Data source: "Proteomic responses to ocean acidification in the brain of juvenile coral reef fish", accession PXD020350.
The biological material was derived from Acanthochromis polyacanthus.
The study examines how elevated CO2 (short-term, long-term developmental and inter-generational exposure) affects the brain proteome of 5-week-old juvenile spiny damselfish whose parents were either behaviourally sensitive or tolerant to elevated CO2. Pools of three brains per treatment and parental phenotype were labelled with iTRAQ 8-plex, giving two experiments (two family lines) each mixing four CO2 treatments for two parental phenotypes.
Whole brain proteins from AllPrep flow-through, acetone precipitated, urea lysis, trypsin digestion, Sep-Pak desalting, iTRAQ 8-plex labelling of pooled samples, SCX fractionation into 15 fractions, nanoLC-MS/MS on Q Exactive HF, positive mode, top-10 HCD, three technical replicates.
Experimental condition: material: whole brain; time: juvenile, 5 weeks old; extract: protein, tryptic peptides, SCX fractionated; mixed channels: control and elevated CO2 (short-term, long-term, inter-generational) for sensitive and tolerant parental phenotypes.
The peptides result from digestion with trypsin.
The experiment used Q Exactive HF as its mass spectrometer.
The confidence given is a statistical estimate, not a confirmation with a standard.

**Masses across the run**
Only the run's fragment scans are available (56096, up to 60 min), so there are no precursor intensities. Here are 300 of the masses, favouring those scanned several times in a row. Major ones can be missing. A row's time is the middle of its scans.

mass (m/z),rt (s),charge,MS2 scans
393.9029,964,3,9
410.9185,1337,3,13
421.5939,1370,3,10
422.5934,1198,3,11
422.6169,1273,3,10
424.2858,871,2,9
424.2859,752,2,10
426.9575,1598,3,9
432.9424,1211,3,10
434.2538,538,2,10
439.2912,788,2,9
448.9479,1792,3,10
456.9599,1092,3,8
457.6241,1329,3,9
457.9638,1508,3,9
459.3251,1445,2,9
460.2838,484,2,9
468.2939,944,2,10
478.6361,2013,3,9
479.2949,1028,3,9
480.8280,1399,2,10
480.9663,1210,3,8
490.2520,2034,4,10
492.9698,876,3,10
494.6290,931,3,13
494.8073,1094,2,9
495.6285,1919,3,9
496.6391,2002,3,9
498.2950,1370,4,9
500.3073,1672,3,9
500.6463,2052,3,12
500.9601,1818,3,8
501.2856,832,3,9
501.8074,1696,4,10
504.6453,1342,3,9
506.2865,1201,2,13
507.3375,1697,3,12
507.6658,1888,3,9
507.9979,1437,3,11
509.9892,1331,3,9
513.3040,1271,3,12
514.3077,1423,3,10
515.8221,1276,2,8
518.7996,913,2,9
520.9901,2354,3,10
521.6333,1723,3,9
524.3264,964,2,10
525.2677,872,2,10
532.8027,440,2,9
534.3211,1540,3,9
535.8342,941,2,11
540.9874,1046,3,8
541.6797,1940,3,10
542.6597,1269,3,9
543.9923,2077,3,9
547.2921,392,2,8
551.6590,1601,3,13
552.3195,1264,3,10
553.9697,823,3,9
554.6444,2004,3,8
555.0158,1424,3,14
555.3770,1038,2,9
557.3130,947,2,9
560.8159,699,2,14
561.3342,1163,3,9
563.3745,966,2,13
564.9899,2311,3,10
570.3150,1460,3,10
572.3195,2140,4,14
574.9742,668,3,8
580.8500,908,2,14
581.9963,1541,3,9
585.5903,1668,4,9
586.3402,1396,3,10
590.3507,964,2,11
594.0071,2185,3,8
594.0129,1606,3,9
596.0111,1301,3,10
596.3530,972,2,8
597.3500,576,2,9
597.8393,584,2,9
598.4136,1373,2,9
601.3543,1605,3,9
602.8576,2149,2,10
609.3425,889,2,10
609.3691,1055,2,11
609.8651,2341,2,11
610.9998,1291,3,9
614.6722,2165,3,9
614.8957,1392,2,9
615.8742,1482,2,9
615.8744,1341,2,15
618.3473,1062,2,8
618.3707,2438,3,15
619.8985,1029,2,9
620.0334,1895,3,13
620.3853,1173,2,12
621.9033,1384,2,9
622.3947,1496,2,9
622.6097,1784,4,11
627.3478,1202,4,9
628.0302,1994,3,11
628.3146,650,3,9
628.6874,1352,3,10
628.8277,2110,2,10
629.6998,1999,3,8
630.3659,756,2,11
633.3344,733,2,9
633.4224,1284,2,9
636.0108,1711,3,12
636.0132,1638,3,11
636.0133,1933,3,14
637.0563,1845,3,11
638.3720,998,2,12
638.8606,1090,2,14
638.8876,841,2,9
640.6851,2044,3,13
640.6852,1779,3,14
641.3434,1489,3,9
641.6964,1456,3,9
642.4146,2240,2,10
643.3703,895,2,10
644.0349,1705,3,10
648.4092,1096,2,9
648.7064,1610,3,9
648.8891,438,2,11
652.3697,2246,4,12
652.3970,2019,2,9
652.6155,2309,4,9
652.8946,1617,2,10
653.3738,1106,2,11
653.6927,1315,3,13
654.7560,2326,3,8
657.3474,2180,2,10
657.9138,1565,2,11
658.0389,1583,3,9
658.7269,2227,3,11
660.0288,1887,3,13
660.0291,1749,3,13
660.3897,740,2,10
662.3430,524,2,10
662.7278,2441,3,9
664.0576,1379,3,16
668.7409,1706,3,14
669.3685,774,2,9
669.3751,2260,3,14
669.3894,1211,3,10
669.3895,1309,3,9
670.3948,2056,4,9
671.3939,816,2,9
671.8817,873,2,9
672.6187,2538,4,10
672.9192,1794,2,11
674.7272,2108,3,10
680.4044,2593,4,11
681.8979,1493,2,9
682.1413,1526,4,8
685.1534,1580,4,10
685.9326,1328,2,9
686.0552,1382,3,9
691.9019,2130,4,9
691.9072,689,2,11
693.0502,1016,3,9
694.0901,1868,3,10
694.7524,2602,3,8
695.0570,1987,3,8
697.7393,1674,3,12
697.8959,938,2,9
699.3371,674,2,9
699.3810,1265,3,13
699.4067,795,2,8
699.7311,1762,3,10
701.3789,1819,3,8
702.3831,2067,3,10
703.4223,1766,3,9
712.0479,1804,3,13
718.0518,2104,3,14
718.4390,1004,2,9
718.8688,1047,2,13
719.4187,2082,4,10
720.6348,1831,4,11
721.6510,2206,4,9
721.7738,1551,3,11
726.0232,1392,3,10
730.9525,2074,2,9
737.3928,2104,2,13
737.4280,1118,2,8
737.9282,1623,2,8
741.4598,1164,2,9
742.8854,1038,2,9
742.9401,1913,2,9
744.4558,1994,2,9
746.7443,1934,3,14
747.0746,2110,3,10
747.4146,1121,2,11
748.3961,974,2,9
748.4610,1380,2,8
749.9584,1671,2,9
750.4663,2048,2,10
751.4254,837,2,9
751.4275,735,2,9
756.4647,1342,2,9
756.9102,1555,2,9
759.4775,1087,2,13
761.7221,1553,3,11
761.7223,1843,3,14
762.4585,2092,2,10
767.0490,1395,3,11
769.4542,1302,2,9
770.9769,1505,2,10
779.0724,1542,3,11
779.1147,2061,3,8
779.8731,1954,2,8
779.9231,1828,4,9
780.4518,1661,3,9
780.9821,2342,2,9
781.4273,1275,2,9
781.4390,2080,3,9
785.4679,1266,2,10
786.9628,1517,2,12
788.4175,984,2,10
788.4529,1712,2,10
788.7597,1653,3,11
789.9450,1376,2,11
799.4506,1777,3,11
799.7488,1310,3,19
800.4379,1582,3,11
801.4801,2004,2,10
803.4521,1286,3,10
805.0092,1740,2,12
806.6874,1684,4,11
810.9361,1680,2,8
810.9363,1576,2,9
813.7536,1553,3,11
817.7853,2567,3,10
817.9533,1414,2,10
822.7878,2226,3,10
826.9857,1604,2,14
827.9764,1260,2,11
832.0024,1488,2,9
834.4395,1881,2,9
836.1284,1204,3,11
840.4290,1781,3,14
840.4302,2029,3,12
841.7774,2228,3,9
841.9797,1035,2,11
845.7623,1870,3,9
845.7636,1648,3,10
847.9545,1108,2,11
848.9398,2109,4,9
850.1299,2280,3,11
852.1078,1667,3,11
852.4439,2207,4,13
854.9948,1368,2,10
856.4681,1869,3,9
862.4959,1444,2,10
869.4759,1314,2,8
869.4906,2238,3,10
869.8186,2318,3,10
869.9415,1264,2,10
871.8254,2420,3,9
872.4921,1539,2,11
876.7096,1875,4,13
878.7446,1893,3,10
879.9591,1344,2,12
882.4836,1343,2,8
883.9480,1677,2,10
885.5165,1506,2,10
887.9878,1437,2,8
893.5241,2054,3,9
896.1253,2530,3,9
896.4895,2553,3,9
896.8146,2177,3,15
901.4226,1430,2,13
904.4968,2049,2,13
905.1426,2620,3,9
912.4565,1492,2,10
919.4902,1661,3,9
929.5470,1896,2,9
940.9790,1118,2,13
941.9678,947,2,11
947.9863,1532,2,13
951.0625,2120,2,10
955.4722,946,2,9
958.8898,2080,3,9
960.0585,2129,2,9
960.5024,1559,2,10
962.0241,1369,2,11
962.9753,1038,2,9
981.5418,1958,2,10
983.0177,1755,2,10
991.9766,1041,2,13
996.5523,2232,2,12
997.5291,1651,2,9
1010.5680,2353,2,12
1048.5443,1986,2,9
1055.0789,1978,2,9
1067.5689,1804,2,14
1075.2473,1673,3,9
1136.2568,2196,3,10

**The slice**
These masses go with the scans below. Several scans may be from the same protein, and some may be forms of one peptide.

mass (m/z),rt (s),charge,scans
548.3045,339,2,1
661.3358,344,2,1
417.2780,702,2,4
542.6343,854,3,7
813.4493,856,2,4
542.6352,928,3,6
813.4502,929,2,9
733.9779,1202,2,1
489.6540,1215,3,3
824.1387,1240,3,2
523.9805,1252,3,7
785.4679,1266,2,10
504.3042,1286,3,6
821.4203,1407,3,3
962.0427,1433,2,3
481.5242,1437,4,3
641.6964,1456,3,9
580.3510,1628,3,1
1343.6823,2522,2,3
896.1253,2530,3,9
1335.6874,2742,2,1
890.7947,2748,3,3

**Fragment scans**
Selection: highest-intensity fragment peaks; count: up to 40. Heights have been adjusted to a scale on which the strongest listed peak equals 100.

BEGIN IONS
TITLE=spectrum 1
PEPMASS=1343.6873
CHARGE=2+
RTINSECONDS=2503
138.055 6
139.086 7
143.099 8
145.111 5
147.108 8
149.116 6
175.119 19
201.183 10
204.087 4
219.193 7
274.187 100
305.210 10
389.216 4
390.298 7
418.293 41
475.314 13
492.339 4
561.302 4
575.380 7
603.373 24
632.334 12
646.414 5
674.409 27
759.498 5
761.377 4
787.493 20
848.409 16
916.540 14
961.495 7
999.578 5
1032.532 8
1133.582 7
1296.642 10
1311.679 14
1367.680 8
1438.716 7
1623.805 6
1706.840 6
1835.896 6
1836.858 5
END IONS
Interpreted peaks:
  175.119 y1+
  274.187 y2+
  389.216 y3+
  561.302 y5+
  632.334 y6+
  761.377 y7+
  848.409 y8+
  961.495 y9+
  1032.532 y10+
  1133.582 y11+
  1296.642 y12+
  1367.680 y13+
  1438.716 y14+
  1623.805 y16+
  418.293 b1+
  475.314 b2+
  603.373 b3+
  674.409 b4+
  787.493 b5+
  916.540 b6+
  1706.840 y17-CH4SO+
  999.578 b7-CH4SO+
  390.298 a1+
  575.380 a3+
  646.414 a4+
  759.498 a5+
  1311.679 parent-CH4SO++
Candidate: (itraq8)-LGQAIEM(ox)GQAAYTAISEATADVR, probability 99%

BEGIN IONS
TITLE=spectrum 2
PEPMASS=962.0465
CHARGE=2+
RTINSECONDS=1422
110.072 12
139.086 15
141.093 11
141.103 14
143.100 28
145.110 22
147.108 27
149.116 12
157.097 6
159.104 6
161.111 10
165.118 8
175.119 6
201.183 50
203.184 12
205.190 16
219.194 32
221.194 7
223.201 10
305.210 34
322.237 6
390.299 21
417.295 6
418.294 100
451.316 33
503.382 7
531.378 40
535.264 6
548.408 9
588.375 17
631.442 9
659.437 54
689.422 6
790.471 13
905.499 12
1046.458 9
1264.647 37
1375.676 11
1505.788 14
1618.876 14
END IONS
Interpreted peaks:
  451.316 y1+
  588.375 y2+
  689.422 y3+
  790.471 y4+
  905.499 y5+
  1264.647 y8+
  1505.788 y10+
  418.294 b1+
  531.378 b2+
  659.437 b3+
  1375.676 y9-NH3+
  390.299 a1+
  503.382 a2+
  631.442 a3+
  110.072 H immonium
  305.210 intact tag
Candidate: (itraq8)-ILQPFDDTTHK(itraq8), probability 99%

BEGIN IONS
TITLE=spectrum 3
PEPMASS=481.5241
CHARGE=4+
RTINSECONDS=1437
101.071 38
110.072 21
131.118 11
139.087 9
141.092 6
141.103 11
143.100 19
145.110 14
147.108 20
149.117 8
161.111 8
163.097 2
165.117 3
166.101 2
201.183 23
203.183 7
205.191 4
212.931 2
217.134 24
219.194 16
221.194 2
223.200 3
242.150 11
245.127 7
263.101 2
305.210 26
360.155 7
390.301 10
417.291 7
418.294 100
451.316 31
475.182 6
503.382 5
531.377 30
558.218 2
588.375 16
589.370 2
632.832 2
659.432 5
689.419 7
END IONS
The same neutral mass as scan 2, at another charge and at about the same time. Recurring here: scan 2's b1+, b2+, b3+, y1+, y2+ and y3+.
Interpreted peaks:
  451.316 y1+
  588.375 y2+
  689.419 y3+
  632.832 y8++
  418.294 b1+
  531.377 b2+
  659.432 b3+
  390.301 a1+
  503.382 a2+
  217.134 internal PF-CO
  242.150 internal LQ
  245.127 internal PF
  263.101 internal FD
  360.155 internal PFD
  475.182 internal PFDD
  101.071 Q immonium
  110.072 H immonium
  305.210 intact tag
Candidate: (itraq8)-ILQPFDDTTHK(itraq8), probability 99%

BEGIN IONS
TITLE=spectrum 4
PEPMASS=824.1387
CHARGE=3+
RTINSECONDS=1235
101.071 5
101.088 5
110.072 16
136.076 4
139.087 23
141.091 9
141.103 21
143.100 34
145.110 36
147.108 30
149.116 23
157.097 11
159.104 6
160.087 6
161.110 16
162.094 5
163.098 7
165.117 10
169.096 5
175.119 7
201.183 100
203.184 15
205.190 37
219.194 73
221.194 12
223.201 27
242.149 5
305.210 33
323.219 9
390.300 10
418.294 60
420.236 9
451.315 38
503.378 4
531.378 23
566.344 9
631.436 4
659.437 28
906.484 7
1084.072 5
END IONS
Compared with scan 2, the neutral mass is about 547.32 Da heavier. The peaks in common include scan 2's b1+, b2+, b3+ and y1+.
Interpreted peaks:
  451.315 y1+
  566.344 y2+
  906.484 y10++
  418.294 b1+
  531.378 b2+
  659.437 b3+
  390.300 a1+
  503.378 a2+
  631.436 a3+
  101.071 Q immonium
  110.072 H immonium
  305.210 intact tag
Candidate: (itraq8)-ILQPFDDTTHK(itraq8)DK(itraq8), probability 90%

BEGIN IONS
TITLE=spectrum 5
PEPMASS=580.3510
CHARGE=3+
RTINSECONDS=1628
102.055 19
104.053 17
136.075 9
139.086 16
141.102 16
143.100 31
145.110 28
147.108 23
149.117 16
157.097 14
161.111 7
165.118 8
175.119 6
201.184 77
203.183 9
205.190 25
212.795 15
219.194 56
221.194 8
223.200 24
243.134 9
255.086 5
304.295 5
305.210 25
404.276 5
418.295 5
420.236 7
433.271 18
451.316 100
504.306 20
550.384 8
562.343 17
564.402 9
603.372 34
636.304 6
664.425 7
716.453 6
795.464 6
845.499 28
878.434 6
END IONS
Interpreted peaks:
  451.316 y1+
  550.384 y2+
  664.425 y3+
  795.464 y4+
  433.271 b1+
  504.306 b2+
  603.372 b3+
  716.453 b4+
  845.499 b5+
  102.055 E immonium
  104.053 M immonium
  305.210 intact tag
Candidate: (itraq8)-QAVIEVMNVK(itraq8), probability 99%

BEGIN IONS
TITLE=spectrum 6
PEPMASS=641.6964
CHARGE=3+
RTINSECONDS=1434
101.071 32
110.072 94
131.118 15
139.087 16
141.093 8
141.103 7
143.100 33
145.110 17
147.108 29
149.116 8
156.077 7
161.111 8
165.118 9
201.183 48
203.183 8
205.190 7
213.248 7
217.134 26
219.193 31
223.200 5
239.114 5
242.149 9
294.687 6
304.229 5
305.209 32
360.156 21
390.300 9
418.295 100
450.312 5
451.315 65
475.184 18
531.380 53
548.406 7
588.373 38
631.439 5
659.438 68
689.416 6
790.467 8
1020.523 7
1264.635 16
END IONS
The same neutral mass as scan 3, in a different charge state and at about the same time. The peaks in common include scan 3's b1+, b2+, b3+, y1+, y2+ and y3+.
Interpreted peaks:
  451.315 y1+
  588.373 y2+
  294.687 y2++
  689.416 y3+
  790.467 y4+
  1020.523 y6+
  1264.635 y8+
  418.295 b1+
  531.380 b2+
  659.438 b3+
  390.300 a1+
  631.439 a3+
  239.114 internal TH
  242.149 internal LQ
  360.156 internal PFD
  101.071 Q immonium
  110.072 H immonium
  305.209 intact tag
Candidate: (itraq8)-ILQPFDDTTHK(itraq8), probability 99%

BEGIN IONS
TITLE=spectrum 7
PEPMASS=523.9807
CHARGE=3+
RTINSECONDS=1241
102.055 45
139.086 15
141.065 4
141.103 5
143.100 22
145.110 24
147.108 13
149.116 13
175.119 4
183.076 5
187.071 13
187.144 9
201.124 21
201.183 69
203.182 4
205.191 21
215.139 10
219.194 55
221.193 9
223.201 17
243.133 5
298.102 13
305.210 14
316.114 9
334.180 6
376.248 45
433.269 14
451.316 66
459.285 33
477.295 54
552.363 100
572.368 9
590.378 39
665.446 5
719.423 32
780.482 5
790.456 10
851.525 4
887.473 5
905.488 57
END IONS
Interpreted peaks:
  451.316 y1+
  552.363 y2+
  665.446 y3+
  376.248 b1+
  477.295 b2+
  590.378 b3+
  719.423 b4+
  790.456 b5+
  905.488 b6+
  459.285 b2-H2O+
  572.368 b3-H2O+
  887.473 b6-H2O+
  187.071 internal AD
  187.144 internal TI-CO
  215.139 internal TI
  243.133 internal IE
  298.102 internal EAD-H2O
  316.114 internal EAD
  102.055 E immonium
  305.210 intact tag
Candidate: (itraq8)-ATIEADITK(itraq8), probability 99%

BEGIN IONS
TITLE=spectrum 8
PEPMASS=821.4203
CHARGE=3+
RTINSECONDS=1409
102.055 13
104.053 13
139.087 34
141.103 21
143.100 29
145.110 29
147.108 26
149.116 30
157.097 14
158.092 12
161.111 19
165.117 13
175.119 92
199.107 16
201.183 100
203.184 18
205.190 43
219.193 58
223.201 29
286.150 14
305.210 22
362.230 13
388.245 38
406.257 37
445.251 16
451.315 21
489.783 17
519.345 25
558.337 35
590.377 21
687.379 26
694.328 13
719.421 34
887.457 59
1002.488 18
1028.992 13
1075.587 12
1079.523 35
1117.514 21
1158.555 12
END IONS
Interpreted peaks:
  175.119 y1+
  445.251 y4+
  558.337 y5+
  687.379 y6+
  887.457 y8+
  1002.488 y9+
  1117.514 y10+
  694.328 y12++
  1028.992 y18++
  406.257 b1+
  519.345 b2+
  590.377 b3+
  719.421 b4+
  1075.587 b7+
  158.092 y1-NH3+
  286.150 y2-NH3+
  102.055 E immonium
  305.210 intact tag
Candidate: (itraq8)-TLAEINENRDDAEELAAQR, probability 99%

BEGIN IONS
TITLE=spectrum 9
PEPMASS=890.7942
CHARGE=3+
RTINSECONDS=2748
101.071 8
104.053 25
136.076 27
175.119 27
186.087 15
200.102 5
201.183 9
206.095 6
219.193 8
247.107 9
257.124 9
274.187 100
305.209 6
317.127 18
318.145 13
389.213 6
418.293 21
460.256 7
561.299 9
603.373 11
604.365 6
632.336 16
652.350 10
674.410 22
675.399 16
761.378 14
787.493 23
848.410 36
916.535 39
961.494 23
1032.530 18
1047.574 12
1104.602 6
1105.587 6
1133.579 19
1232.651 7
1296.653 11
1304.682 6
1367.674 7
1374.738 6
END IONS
Compared with scan 1, this peptide measures about 16.00 Da lighter. Shared peaks include that scan's y6+, y7+, y8+, y9+, y10+, y11+, y12+ and y13+.
Interpreted peaks:
  175.119 y1+
  274.187 y2+
  389.213 y3+
  460.256 y4+
  561.299 y5+
  632.336 y6+
  761.378 y7+
  848.410 y8+
  961.494 y9+
  1032.530 y10+
  1133.579 y11+
  1296.653 y12+
  1367.674 y13+
  418.293 b1+
  603.373 b3+
  674.410 b4+
  787.493 b5+
  916.535 b6+
  1047.574 b7+
  1104.602 b8+
  1232.651 b9+
  1374.738 b11+
  186.087 internal GQ
  200.102 internal QA
  257.124 internal GQA
  317.127 internal MGQ
  101.071 Q immonium
  104.053 M immonium
  136.076 Y immonium
Candidate: (itraq8)-LGQAIEMGQAAYTAISEATADVR, probability 99%

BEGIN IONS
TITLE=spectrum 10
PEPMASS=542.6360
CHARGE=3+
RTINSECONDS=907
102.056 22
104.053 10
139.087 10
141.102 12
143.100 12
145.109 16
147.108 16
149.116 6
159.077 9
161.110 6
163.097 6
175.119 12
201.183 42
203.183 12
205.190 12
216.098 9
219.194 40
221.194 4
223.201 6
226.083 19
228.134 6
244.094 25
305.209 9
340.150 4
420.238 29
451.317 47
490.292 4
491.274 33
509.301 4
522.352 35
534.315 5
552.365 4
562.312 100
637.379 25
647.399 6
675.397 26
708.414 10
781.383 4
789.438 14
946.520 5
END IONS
Interpreted peaks:
  451.317 y1+
  522.352 y2+
  637.379 y3+
  708.414 y4+
  420.238 b1+
  491.274 b2+
  562.312 b3+
  675.397 b4+
  789.438 b5+
  534.315 a3+
  647.399 a4+
  216.098 internal NE-CO
  226.083 internal NE-H2O
  228.134 internal IN
  244.094 internal NE
  102.056 E immonium
  305.209 intact tag
Candidate: (itraq8)-DAAINEADAK(itraq8), probability 99%

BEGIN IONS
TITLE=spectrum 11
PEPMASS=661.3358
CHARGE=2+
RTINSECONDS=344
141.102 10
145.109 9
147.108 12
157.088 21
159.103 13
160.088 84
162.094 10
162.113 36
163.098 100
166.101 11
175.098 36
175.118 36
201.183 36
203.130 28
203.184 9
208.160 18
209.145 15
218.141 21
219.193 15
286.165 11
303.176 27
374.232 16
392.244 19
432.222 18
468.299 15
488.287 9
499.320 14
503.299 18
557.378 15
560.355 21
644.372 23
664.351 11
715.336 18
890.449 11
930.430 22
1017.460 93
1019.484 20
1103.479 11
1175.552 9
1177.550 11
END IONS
Interpreted peaks:
  175.118 y1+
  303.176 y3+
  432.222 y4+
  715.336 y7+
  930.430 y9+
  392.244 b1+
  664.351 b4+
  890.449 b6+
  1019.484 b7+
Candidate: (itraq8)-SSQGPEEGAR, probability 99%

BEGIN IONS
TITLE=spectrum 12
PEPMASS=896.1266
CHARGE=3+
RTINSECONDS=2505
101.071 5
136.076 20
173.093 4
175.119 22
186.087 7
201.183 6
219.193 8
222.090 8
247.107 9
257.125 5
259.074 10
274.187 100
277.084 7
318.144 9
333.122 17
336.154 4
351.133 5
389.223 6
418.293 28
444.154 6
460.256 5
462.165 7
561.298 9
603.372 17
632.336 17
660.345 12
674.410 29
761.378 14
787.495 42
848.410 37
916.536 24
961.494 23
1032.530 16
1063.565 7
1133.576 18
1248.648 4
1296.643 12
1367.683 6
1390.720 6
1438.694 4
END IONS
The same neutral mass as scan 1, in a different charge state and at about the same time. Recurring here: that scan's y7+, y8+, y9+, y10+, y11+, y12+, y13+ and y14+.
Interpreted peaks:
  175.119 y1+
  274.187 y2+
  460.256 y4+
  561.298 y5+
  632.336 y6+
  761.378 y7+
  848.410 y8+
  961.494 y9+
  1032.530 y10+
  1133.576 y11+
  1296.643 y12+
  1367.683 y13+
  1438.694 y14+
  418.293 b1+
  603.372 b3+
  674.410 b4+
  787.495 b5+
  916.536 b6+
  1063.565 b7+
  1248.648 b9+
  1390.720 b11+
  173.093 internal TA
  186.087 internal GQ
  257.125 internal GQA
  259.074 internal EM(ox)-H2O
  277.084 internal EM(ox)
  318.144 internal AYT-H2O
  333.122 internal M(ox)GQ
  336.154 internal AYT
  462.165 internal EM(ox)GQ
  101.071 Q immonium
  136.076 Y immonium
Candidate: (itraq8)-LGQAIEM(ox)GQAAYTAISEATADVR, probability 99%

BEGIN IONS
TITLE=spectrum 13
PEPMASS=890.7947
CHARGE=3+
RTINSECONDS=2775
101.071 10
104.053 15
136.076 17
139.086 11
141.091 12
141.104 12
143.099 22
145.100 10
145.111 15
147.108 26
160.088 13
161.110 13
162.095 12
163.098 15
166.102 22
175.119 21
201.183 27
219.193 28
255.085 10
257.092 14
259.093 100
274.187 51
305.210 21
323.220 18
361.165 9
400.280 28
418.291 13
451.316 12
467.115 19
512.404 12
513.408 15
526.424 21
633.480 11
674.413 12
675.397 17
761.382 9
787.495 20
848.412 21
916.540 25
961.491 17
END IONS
Same precursor as scan 9 and at about the same time. Shared peaks include scan 9's b4+, b5+, b6+, y1+, y2+, y7+, y8+ and y9+.
Interpreted peaks:
  175.119 y1+
  274.187 y2+
  761.382 y7+
  848.412 y8+
  961.491 y9+
  418.291 b1+
  674.413 b4+
  787.495 b5+
  916.540 b6+
  101.071 Q immonium
  104.053 M immonium
  136.076 Y immonium
  305.210 intact tag
Candidate: (itraq8)-LGQAIEMGQAAYTAISEATADVR, probability 90%

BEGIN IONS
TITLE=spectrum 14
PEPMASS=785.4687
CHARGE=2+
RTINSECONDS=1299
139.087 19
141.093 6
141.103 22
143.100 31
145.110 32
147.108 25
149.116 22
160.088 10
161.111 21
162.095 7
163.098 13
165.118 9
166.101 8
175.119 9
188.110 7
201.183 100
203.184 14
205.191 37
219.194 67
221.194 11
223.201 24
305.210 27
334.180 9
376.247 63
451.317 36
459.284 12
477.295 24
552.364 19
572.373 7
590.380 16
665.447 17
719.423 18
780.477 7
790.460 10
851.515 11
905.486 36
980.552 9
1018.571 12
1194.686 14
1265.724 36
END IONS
Same neutral mass as scan 7, at another charge. Recurring here: scan 7's b2+, b3+, b4+, b5+, b6+, y1+, y2+ and y3+.
Interpreted peaks:
  451.317 y1+
  552.364 y2+
  665.447 y3+
  780.477 y4+
  851.515 y5+
  980.552 y6+
  1194.686 y8+
  376.247 b1+
  477.295 b2+
  590.380 b3+
  719.423 b4+
  790.460 b5+
  905.486 b6+
  1018.571 b7+
  459.284 b2-H2O+
  572.373 b3-H2O+
  305.210 intact tag
Candidate: (itraq8)-ATIEADITK(itraq8), probability 99%

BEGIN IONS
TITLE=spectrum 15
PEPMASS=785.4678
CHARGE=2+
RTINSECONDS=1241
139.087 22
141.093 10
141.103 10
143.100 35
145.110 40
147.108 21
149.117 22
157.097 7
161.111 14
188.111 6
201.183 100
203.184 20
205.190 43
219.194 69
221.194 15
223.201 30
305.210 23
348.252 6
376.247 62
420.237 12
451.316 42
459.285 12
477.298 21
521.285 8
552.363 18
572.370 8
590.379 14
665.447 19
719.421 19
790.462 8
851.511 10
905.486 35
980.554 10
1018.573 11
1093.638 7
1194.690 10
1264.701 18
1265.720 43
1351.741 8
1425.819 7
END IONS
The same neutral mass as scan 7, at another charge and at about the same time. The peaks in common include scan 7's b2+, b3+, b4+, b5+, b6+, y1+, y2+ and y3+.
Interpreted peaks:
  451.316 y1+
  552.363 y2+
  665.447 y3+
  851.511 y5+
  980.554 y6+
  1093.638 y7+
  1194.690 y8+
  376.247 b1+
  477.298 b2+
  590.379 b3+
  719.421 b4+
  790.462 b5+
  905.486 b6+
  1018.573 b7+
  459.285 b2-H2O+
  572.370 b3-H2O+
  348.252 a1+
  305.210 intact tag
Candidate: (itraq8)-ATIEADITK(itraq8), probability 99%

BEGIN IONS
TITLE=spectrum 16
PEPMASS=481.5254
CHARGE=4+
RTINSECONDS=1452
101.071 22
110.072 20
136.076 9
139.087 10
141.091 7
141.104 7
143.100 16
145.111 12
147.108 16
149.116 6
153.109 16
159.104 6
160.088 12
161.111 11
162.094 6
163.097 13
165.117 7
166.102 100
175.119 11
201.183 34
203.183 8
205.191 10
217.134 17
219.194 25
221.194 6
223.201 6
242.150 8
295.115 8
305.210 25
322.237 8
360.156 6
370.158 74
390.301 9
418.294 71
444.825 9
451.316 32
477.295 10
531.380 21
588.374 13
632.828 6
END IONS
The same neutral mass as scan 6, in a different charge state and at about the same time. The peaks in common include scan 6's b1+, b2+, y1+ and y2+.
Interpreted peaks:
  451.316 y1+
  588.374 y2+
  632.828 y8++
  418.294 b1+
  531.380 b2+
  390.301 a1+
  360.156 internal PFD
  101.071 Q immonium
  110.072 H immonium
  305.210 intact tag
Candidate: (itraq8)-ILQPFDDTTHK(itraq8), probability 99%

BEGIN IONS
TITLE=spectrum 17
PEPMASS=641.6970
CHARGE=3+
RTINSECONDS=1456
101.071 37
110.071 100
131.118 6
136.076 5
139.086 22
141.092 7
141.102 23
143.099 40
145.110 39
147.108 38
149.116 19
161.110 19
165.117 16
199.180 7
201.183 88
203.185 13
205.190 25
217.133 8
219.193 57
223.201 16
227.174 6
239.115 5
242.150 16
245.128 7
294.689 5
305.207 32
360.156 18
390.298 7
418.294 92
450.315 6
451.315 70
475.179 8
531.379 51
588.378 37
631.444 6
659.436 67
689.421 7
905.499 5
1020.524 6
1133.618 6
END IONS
The same precursor as scan 6 and at about the same time. The peaks in common include that scan's b1+, b2+, b3+, y1+, y2+, y2++, y3+ and y6+.
Interpreted peaks:
  451.315 y1+
  588.378 y2+
  294.689 y2++
  689.421 y3+
  905.499 y5+
  1020.524 y6+
  418.294 b1+
  531.379 b2+
  659.436 b3+
  1133.618 b7+
  390.298 a1+
  631.444 a3+
  217.133 internal PF-CO
  239.115 internal TH
  242.150 internal LQ
  245.128 internal PF
  360.156 internal PFD
  475.179 internal PFDD
  101.071 Q immonium
  110.071 H immonium
Candidate: (itraq8)-ILQPFDDTTHK(itraq8), probability 99%

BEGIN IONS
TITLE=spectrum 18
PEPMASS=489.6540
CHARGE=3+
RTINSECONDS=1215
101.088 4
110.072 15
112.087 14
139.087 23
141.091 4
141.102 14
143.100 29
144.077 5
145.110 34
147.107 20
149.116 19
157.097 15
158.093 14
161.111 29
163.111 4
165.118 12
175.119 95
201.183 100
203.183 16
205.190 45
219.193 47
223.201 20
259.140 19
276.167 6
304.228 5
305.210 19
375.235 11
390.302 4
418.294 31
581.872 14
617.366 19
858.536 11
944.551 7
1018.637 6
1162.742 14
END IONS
Interpreted peaks:
  175.119 y1+
  276.167 y2+
  375.235 y3+
  617.366 y5+
  418.294 b1+
  158.093 y1-NH3+
  259.140 y2-NH3+
  390.302 a1+
  112.087 R-NH3 immonium
Candidate: (itraq8)-LK(itraq8)ELVTR, probability 99%

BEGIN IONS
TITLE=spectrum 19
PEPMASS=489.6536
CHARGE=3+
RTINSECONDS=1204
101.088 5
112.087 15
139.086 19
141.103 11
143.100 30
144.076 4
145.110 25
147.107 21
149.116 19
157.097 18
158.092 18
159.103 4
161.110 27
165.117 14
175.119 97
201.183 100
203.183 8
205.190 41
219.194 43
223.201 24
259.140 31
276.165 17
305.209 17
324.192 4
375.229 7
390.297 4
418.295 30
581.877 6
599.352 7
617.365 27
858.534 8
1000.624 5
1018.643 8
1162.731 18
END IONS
Same precursor as scan 18 and at about the same time. The peaks in common include that scan's b1+, y1+, y2+, y3+ and y5+.
Interpreted peaks:
  175.119 y1+
  276.165 y2+
  375.229 y3+
  617.365 y5+
  418.295 b1+
  158.092 y1-NH3+
  259.140 y2-NH3+
  599.352 y5-H2O+
  390.297 a1+
  112.087 R-NH3 immonium
  305.209 intact tag
Candidate: (itraq8)-LK(itraq8)ELVTR, probability 99%

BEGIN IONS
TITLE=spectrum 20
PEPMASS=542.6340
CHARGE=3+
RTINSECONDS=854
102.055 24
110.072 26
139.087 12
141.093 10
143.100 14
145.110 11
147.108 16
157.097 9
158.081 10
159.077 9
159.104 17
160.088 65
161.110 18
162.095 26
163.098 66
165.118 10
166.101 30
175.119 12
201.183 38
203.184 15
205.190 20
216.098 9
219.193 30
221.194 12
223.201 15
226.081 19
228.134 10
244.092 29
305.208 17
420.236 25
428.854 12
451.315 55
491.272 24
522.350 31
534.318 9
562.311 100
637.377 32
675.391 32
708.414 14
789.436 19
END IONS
Same precursor as scan 10. Recurring here: scan 10's b2+, b3+, b4+, b5+, y1+, y2+, y3+ and y4+.
Interpreted peaks:
  451.315 y1+
  522.350 y2+
  637.377 y3+
  708.414 y4+
  420.236 b1+
  491.272 b2+
  562.311 b3+
  675.391 b4+
  789.436 b5+
  534.318 a3+
  102.055 E immonium
  305.208 intact tag
Candidate: (itraq8)-DAAINEADAK(itraq8), probability 99%

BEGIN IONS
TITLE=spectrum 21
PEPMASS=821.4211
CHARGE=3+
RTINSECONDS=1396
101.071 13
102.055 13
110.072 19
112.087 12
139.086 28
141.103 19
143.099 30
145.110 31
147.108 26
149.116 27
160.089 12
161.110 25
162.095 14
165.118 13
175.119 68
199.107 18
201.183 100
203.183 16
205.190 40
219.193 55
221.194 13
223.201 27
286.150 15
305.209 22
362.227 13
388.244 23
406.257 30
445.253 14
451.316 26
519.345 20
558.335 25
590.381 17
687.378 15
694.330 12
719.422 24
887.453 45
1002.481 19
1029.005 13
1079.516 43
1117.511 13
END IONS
Same precursor as scan 8 and at about the same time. The peaks in common include scan 8's y4+, y5+, y6+, y8+, y9+, y10+, y12++ and y18++.
Interpreted peaks:
  175.119 y1+
  445.253 y4+
  558.335 y5+
  687.378 y6+
  887.453 y8+
  1002.481 y9+
  1117.511 y10+
  694.330 y12++
  1029.005 y18++
  406.257 b1+
  519.345 b2+
  590.381 b3+
  719.422 b4+
  286.150 y2-NH3+
  101.071 Q immonium
  102.055 E immonium
  112.087 R-NH3 immonium
  305.209 intact tag
Candidate: (itraq8)-TLAEINENRDDAEELAAQR, probability 99%

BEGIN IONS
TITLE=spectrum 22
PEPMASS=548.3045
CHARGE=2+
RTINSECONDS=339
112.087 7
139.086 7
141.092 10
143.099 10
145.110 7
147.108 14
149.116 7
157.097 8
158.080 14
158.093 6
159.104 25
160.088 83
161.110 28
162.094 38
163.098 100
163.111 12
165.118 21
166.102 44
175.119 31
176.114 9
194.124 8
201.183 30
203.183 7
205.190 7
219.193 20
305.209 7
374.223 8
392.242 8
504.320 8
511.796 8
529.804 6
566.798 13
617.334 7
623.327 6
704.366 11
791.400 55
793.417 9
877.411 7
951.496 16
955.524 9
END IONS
Interpreted peaks:
  175.119 y1+
  617.334 y7+
  704.366 y8+
  392.242 b1+
  623.327 b4+
  158.093 y1-NH3+
  112.087 R-NH3 immonium
  305.209 intact tag
Candidate: (itraq8)-SSSGVAAGR, probability 90%

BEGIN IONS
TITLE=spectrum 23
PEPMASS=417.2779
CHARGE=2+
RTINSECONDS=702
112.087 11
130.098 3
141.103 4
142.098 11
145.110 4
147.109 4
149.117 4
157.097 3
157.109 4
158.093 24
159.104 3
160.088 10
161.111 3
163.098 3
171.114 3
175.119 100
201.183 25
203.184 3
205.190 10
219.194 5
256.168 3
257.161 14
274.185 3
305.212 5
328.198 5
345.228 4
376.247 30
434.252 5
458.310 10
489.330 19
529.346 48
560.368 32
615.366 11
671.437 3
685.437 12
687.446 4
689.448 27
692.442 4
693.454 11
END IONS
Interpreted peaks: no ion series assigned
Candidate: unknown

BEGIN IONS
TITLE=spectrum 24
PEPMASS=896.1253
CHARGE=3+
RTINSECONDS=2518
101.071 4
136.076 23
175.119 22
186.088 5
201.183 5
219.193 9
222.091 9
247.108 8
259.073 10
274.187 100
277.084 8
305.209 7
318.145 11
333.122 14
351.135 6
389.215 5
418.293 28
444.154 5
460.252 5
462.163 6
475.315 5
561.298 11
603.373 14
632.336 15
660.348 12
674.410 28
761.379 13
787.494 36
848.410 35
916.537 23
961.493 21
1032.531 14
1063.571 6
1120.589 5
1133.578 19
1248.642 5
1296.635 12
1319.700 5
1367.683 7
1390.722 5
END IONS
Same precursor as scan 12 and at about the same time. The peaks in common include that scan's y6+, y7+, y8+, y9+, y10+, y11+, y12+ and y13+.
Interpreted peaks:
  175.119 y1+
  274.187 y2+
  389.215 y3+
  460.252 y4+
  561.298 y5+
  632.336 y6+
  761.379 y7+
  848.410 y8+
  961.493 y9+
  1032.531 y10+
  1133.578 y11+
  1296.635 y12+
  1367.683 y13+
  418.293 b1+
  475.315 b2+
  603.373 b3+
  674.410 b4+
  787.494 b5+
  916.537 b6+
  1063.571 b7+
  1120.589 b8+
  1248.642 b9+
  1319.700 b10+
  1390.722 b11+
  186.088 internal GQ
  259.073 internal EM(ox)-H2O
  277.084 internal EM(ox)
  333.122 internal M(ox)GQ
  462.163 internal EM(ox)GQ
  101.071 Q immonium
  136.076 Y immonium
Candidate: (itraq8)-LGQAIEM(ox)GQAAYTAISEATADVR, probability 99%

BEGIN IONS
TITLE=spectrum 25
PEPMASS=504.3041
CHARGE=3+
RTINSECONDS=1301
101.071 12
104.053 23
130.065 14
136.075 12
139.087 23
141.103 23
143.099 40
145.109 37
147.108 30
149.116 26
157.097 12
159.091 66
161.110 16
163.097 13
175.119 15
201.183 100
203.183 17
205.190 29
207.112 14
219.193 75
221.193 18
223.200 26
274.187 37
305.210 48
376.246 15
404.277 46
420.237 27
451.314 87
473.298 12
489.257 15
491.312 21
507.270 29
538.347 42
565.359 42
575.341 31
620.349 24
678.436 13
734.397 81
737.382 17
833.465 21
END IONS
Interpreted peaks:
  451.314 y1+
  565.359 y2+
  678.436 y3+
  420.237 b1+
  507.270 b2+
  620.349 b3+
  734.397 b4+
  833.465 b5+
  489.257 b2-H2O+
  305.210 intact tag
Candidate: (itraq8)-DSLNVLNK(itraq8), probability 99%

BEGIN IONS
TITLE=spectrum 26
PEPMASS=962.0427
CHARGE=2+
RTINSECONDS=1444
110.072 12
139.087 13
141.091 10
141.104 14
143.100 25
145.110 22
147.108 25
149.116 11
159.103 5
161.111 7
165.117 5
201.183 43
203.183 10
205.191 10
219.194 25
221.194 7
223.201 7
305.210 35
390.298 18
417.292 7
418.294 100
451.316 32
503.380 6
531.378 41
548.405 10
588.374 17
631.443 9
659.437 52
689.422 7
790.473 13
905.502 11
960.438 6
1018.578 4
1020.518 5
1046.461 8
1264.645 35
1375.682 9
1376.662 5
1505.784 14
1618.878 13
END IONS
Same neutral mass as scan 16, at another charge and at about the same time. Recurring here: scan 16's b1+, b2+, y1+ and y2+.
Interpreted peaks:
  451.316 y1+
  588.374 y2+
  689.422 y3+
  790.473 y4+
  905.502 y5+
  1020.518 y6+
  1264.645 y8+
  1505.784 y10+
  418.294 b1+
  531.378 b2+
  659.437 b3+
  1018.578 b6+
  1375.682 y9-NH3+
  390.298 a1+
  503.380 a2+
  631.443 a3+
  110.072 H immonium
  305.210 intact tag
Candidate: (itraq8)-ILQPFDDTTHK(itraq8), probability 99%

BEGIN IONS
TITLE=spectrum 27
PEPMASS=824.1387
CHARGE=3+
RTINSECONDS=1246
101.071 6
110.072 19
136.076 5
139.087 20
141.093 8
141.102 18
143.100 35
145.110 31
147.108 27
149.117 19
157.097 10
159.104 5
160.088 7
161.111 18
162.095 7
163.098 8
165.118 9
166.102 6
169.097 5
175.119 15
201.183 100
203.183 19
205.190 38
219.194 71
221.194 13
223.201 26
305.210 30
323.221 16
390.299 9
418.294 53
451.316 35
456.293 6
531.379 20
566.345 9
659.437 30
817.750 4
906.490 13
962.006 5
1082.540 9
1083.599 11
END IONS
Same precursor as scan 4 and at about the same time. Recurring here: that scan's b1+, b2+, b3+, y1+, y2+ and y10++.
Interpreted peaks:
  451.316 y1+
  566.345 y2+
  906.490 y10++
  418.294 b1+
  531.379 b2+
  659.437 b3+
  962.006 y11-NH3++
  390.299 a1+
  101.071 Q immonium
  110.072 H immonium
  305.210 intact tag
Candidate: (itraq8)-ILQPFDDTTHK(itraq8)DK(itraq8), probability 90%

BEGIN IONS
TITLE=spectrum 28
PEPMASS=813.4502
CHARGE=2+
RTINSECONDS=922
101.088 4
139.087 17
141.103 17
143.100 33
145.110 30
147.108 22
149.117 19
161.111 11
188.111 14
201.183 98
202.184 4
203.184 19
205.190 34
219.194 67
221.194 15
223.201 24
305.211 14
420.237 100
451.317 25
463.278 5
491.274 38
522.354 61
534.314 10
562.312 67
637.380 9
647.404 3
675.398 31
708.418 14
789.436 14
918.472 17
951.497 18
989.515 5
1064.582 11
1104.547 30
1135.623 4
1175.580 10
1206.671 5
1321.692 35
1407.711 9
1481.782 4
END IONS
The same neutral mass as scan 10, at another charge and at about the same time. Shared peaks include that scan's b2+, b3+, b4+, b5+, y1+, y2+, y3+ and y4+.
Interpreted peaks:
  451.317 y1+
  522.354 y2+
  637.380 y3+
  708.418 y4+
  951.497 y6+
  1064.582 y7+
  1135.623 y8+
  1206.671 y9+
  420.237 b1+
  491.274 b2+
  562.312 b3+
  675.398 b4+
  789.436 b5+
  918.472 b6+
  989.515 b7+
  1104.547 b8+
  1175.580 b9+
  463.278 a2+
  534.314 a3+
  647.404 a4+
  305.211 intact tag
Candidate: (itraq8)-DAAINEADAK(itraq8), probability 99%

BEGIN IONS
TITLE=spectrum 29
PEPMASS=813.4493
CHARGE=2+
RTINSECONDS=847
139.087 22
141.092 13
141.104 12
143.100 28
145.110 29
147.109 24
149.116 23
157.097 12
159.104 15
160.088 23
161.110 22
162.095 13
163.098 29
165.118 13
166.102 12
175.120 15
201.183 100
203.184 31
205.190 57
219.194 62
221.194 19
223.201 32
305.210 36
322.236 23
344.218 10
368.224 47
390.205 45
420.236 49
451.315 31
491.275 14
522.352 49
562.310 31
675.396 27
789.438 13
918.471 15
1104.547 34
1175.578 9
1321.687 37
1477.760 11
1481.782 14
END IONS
The same precursor as scan 28. Recurring here: scan 28's b3+, b4+, b5+, b6+, b8+, b9+, y1+ and y2+.
Interpreted peaks:
  451.315 y1+
  522.352 y2+
  420.236 b1+
  491.275 b2+
  562.310 b3+
  675.396 b4+
  789.438 b5+
  918.471 b6+
  1104.547 b8+
  1175.578 b9+
  305.210 intact tag
Candidate: (itraq8)-DAAINEADAK(itraq8), probability 99%

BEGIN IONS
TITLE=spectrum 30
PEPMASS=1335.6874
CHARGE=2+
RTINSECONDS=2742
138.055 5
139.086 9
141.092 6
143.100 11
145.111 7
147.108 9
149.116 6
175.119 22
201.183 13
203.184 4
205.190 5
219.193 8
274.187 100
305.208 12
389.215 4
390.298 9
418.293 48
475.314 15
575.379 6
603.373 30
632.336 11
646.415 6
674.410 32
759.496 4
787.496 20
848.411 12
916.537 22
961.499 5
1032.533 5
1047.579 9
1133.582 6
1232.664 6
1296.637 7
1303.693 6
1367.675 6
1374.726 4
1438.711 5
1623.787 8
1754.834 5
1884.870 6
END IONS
The same neutral mass as scan 9, at another charge and at about the same time. Shared peaks include scan 9's y3+, y6+, y8+, y9+, y10+, y11+, y12+ and y13+.
Interpreted peaks:
  175.119 y1+
  274.187 y2+
  389.215 y3+
  632.336 y6+
  848.411 y8+
  961.499 y9+
  1032.533 y10+
  1133.582 y11+
  1296.637 y12+
  1367.675 y13+
  1438.711 y14+
  1623.787 y16+
  1754.834 y17+
  418.293 b1+
  475.314 b2+
  603.373 b3+
  674.410 b4+
  787.496 b5+
  916.537 b6+
  1047.579 b7+
  1232.664 b9+
  1303.693 b10+
  1374.726 b11+
  390.298 a1+
  575.379 a3+
  646.415 a4+
  759.496 a5+
Candidate: (itraq8)-LGQAIEMGQAAYTAISEATADVR, probability 99%

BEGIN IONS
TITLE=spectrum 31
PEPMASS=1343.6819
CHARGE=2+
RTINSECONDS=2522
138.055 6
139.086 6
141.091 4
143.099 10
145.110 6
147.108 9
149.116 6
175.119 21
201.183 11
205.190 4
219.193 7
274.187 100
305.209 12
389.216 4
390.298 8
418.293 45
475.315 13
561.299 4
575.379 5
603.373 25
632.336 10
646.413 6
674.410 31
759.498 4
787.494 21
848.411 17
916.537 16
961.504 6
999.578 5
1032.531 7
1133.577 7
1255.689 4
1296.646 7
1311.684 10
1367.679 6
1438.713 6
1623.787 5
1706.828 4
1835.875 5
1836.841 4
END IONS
The same neutral mass as scan 24, in a different charge state and at about the same time. Recurring here: that scan's y5+, y6+, y8+, y9+, y10+, y11+, y12+ and y13+.
Interpreted peaks:
  175.119 y1+
  274.187 y2+
  389.216 y3+
  561.299 y5+
  632.336 y6+
  848.411 y8+
  961.504 y9+
  1032.531 y10+
  1133.577 y11+
  1296.646 y12+
  1367.679 y13+
  1438.713 y14+
  1623.787 y16+
  418.293 b1+
  475.315 b2+
  603.373 b3+
  674.410 b4+
  787.494 b5+
  916.537 b6+
  1706.828 y17-CH4SO+
  1835.875 y18-CH4SO+
  999.578 b7-CH4SO+
  1255.689 b10-CH4SO+
  390.298 a1+
  575.379 a3+
  646.413 a4+
  759.498 a5+
  1311.684 parent-CH4SO++
Candidate: (itraq8)-LGQAIEM(ox)GQAAYTAISEATADVR, probability 99%

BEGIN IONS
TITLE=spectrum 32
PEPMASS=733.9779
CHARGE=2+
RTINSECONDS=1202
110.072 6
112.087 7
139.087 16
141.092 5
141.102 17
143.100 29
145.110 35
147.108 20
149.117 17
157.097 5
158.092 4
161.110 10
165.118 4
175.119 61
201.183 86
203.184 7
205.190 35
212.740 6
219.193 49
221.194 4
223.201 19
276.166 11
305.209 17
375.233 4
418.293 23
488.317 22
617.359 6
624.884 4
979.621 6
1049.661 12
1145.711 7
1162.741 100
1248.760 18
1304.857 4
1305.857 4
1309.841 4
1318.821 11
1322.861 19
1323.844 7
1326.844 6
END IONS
The same neutral mass as scan 18, in a different charge state and at about the same time. Shared peaks include scan 18's b1+, y1+, y2+, y3+ and y5+.
Interpreted peaks:
  175.119 y1+
  276.166 y2+
  375.233 y3+
  488.317 y4+
  617.359 y5+
  1049.661 y6+
  418.293 b1+
  979.621 b3+
  158.092 y1-NH3+
  112.087 R-NH3 immonium
  305.209 intact tag
Candidate: (itraq8)-LK(itraq8)ELVTR, probability 99%

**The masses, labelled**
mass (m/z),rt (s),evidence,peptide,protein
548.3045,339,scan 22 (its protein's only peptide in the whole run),(itraq8)-SSSGVAAGR,Neuron navigator 3 (A0A3Q1HRQ2) (rests on one peptide)
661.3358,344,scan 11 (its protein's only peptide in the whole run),(itraq8)-SSQGPEEGAR,Voltage-dependent calcium channel type A subunit alpha-1 (A0A3Q1EF00) (rests on one peptide)
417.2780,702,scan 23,unassigned,-
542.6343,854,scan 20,(itraq8)-DAAINEADAK(itraq8),Apolipoprotein A-I-1-like (A0A3Q1F658)
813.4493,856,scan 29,(itraq8)-DAAINEADAK(itraq8),Apolipoprotein A-I-1-like (A0A3Q1F658)
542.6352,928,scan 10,(itraq8)-DAAINEADAK(itraq8),Apolipoprotein A-I-1-like (A0A3Q1F658)
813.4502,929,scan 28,(itraq8)-DAAINEADAK(itraq8),Apolipoprotein A-I-1-like (A0A3Q1F658)
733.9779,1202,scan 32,(itraq8)-LK(itraq8)ELVTR,Apolipoprotein A-I-1-like (A0A3Q1F658)
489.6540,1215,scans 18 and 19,(itraq8)-LK(itraq8)ELVTR,Apolipoprotein A-I-1-like (A0A3Q1F658)
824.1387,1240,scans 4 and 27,(itraq8)-ILQPFDDTTHK(itraq8)DK(itraq8),Apolipoprotein A-I-1-like (A0A3Q1F658)
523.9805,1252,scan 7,(itraq8)-ATIEADITK(itraq8),Apolipoprotein A-I-1-like (A0A3Q1F658)
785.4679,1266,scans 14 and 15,(itraq8)-ATIEADITK(itraq8),Apolipoprotein A-I-1-like (A0A3Q1F658)
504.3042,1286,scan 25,(itraq8)-DSLNVLNK(itraq8),Prefoldin subunit 5 (A0A3Q1HZJ8)
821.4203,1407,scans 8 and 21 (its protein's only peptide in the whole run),(itraq8)-TLAEINENRDDAEELAAQR,Dynein cytoplasmic 1 intermediate chain 2 (A0A3Q1GMQ8) (rests on one peptide)
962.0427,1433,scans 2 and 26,(itraq8)-ILQPFDDTTHK(itraq8),Apolipoprotein A-I-1-like (A0A3Q1F658)
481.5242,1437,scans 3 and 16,(itraq8)-ILQPFDDTTHK(itraq8),Apolipoprotein A-I-1-like (A0A3Q1F658)
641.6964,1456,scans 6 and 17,(itraq8)-ILQPFDDTTHK(itraq8),Apolipoprotein A-I-1-like (A0A3Q1F658)
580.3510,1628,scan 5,(itraq8)-QAVIEVMNVK(itraq8),Prefoldin subunit 5 (A0A3Q1HZJ8)
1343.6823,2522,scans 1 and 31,(itraq8)-LGQAIEM(ox)GQAAYTAISEATADVR,Apolipoprotein A-I-1-like (A0A3Q1F658)
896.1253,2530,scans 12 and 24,(itraq8)-LGQAIEM(ox)GQAAYTAISEATADVR,Apolipoprotein A-I-1-like (A0A3Q1F658)
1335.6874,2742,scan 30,(itraq8)-LGQAIEMGQAAYTAISEATADVR,Apolipoprotein A-I-1-like (A0A3Q1F658)
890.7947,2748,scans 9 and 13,(itraq8)-LGQAIEMGQAAYTAISEATADVR,Apolipoprotein A-I-1-like (A0A3Q1F658)

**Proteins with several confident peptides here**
- Scans 1, 2, 3, 4, 6, 7, 9, 10, 12, 13, 14, 15, 16, 17, 18, 19, 20, 24, 26, 27, 28, 29, 30, 31 and 32: 6 peptides of Apolipoprotein A-I-1-like (A0A3Q1F658). These scans cover residues 34-53 and 55-96 of its 234 residues.
- Scans 5 and 25: 2 peptides of Prefoldin subunit 5 (A0A3Q1HZJ8). These scans cover residues 46-53 and 127-136 of its 155 residues.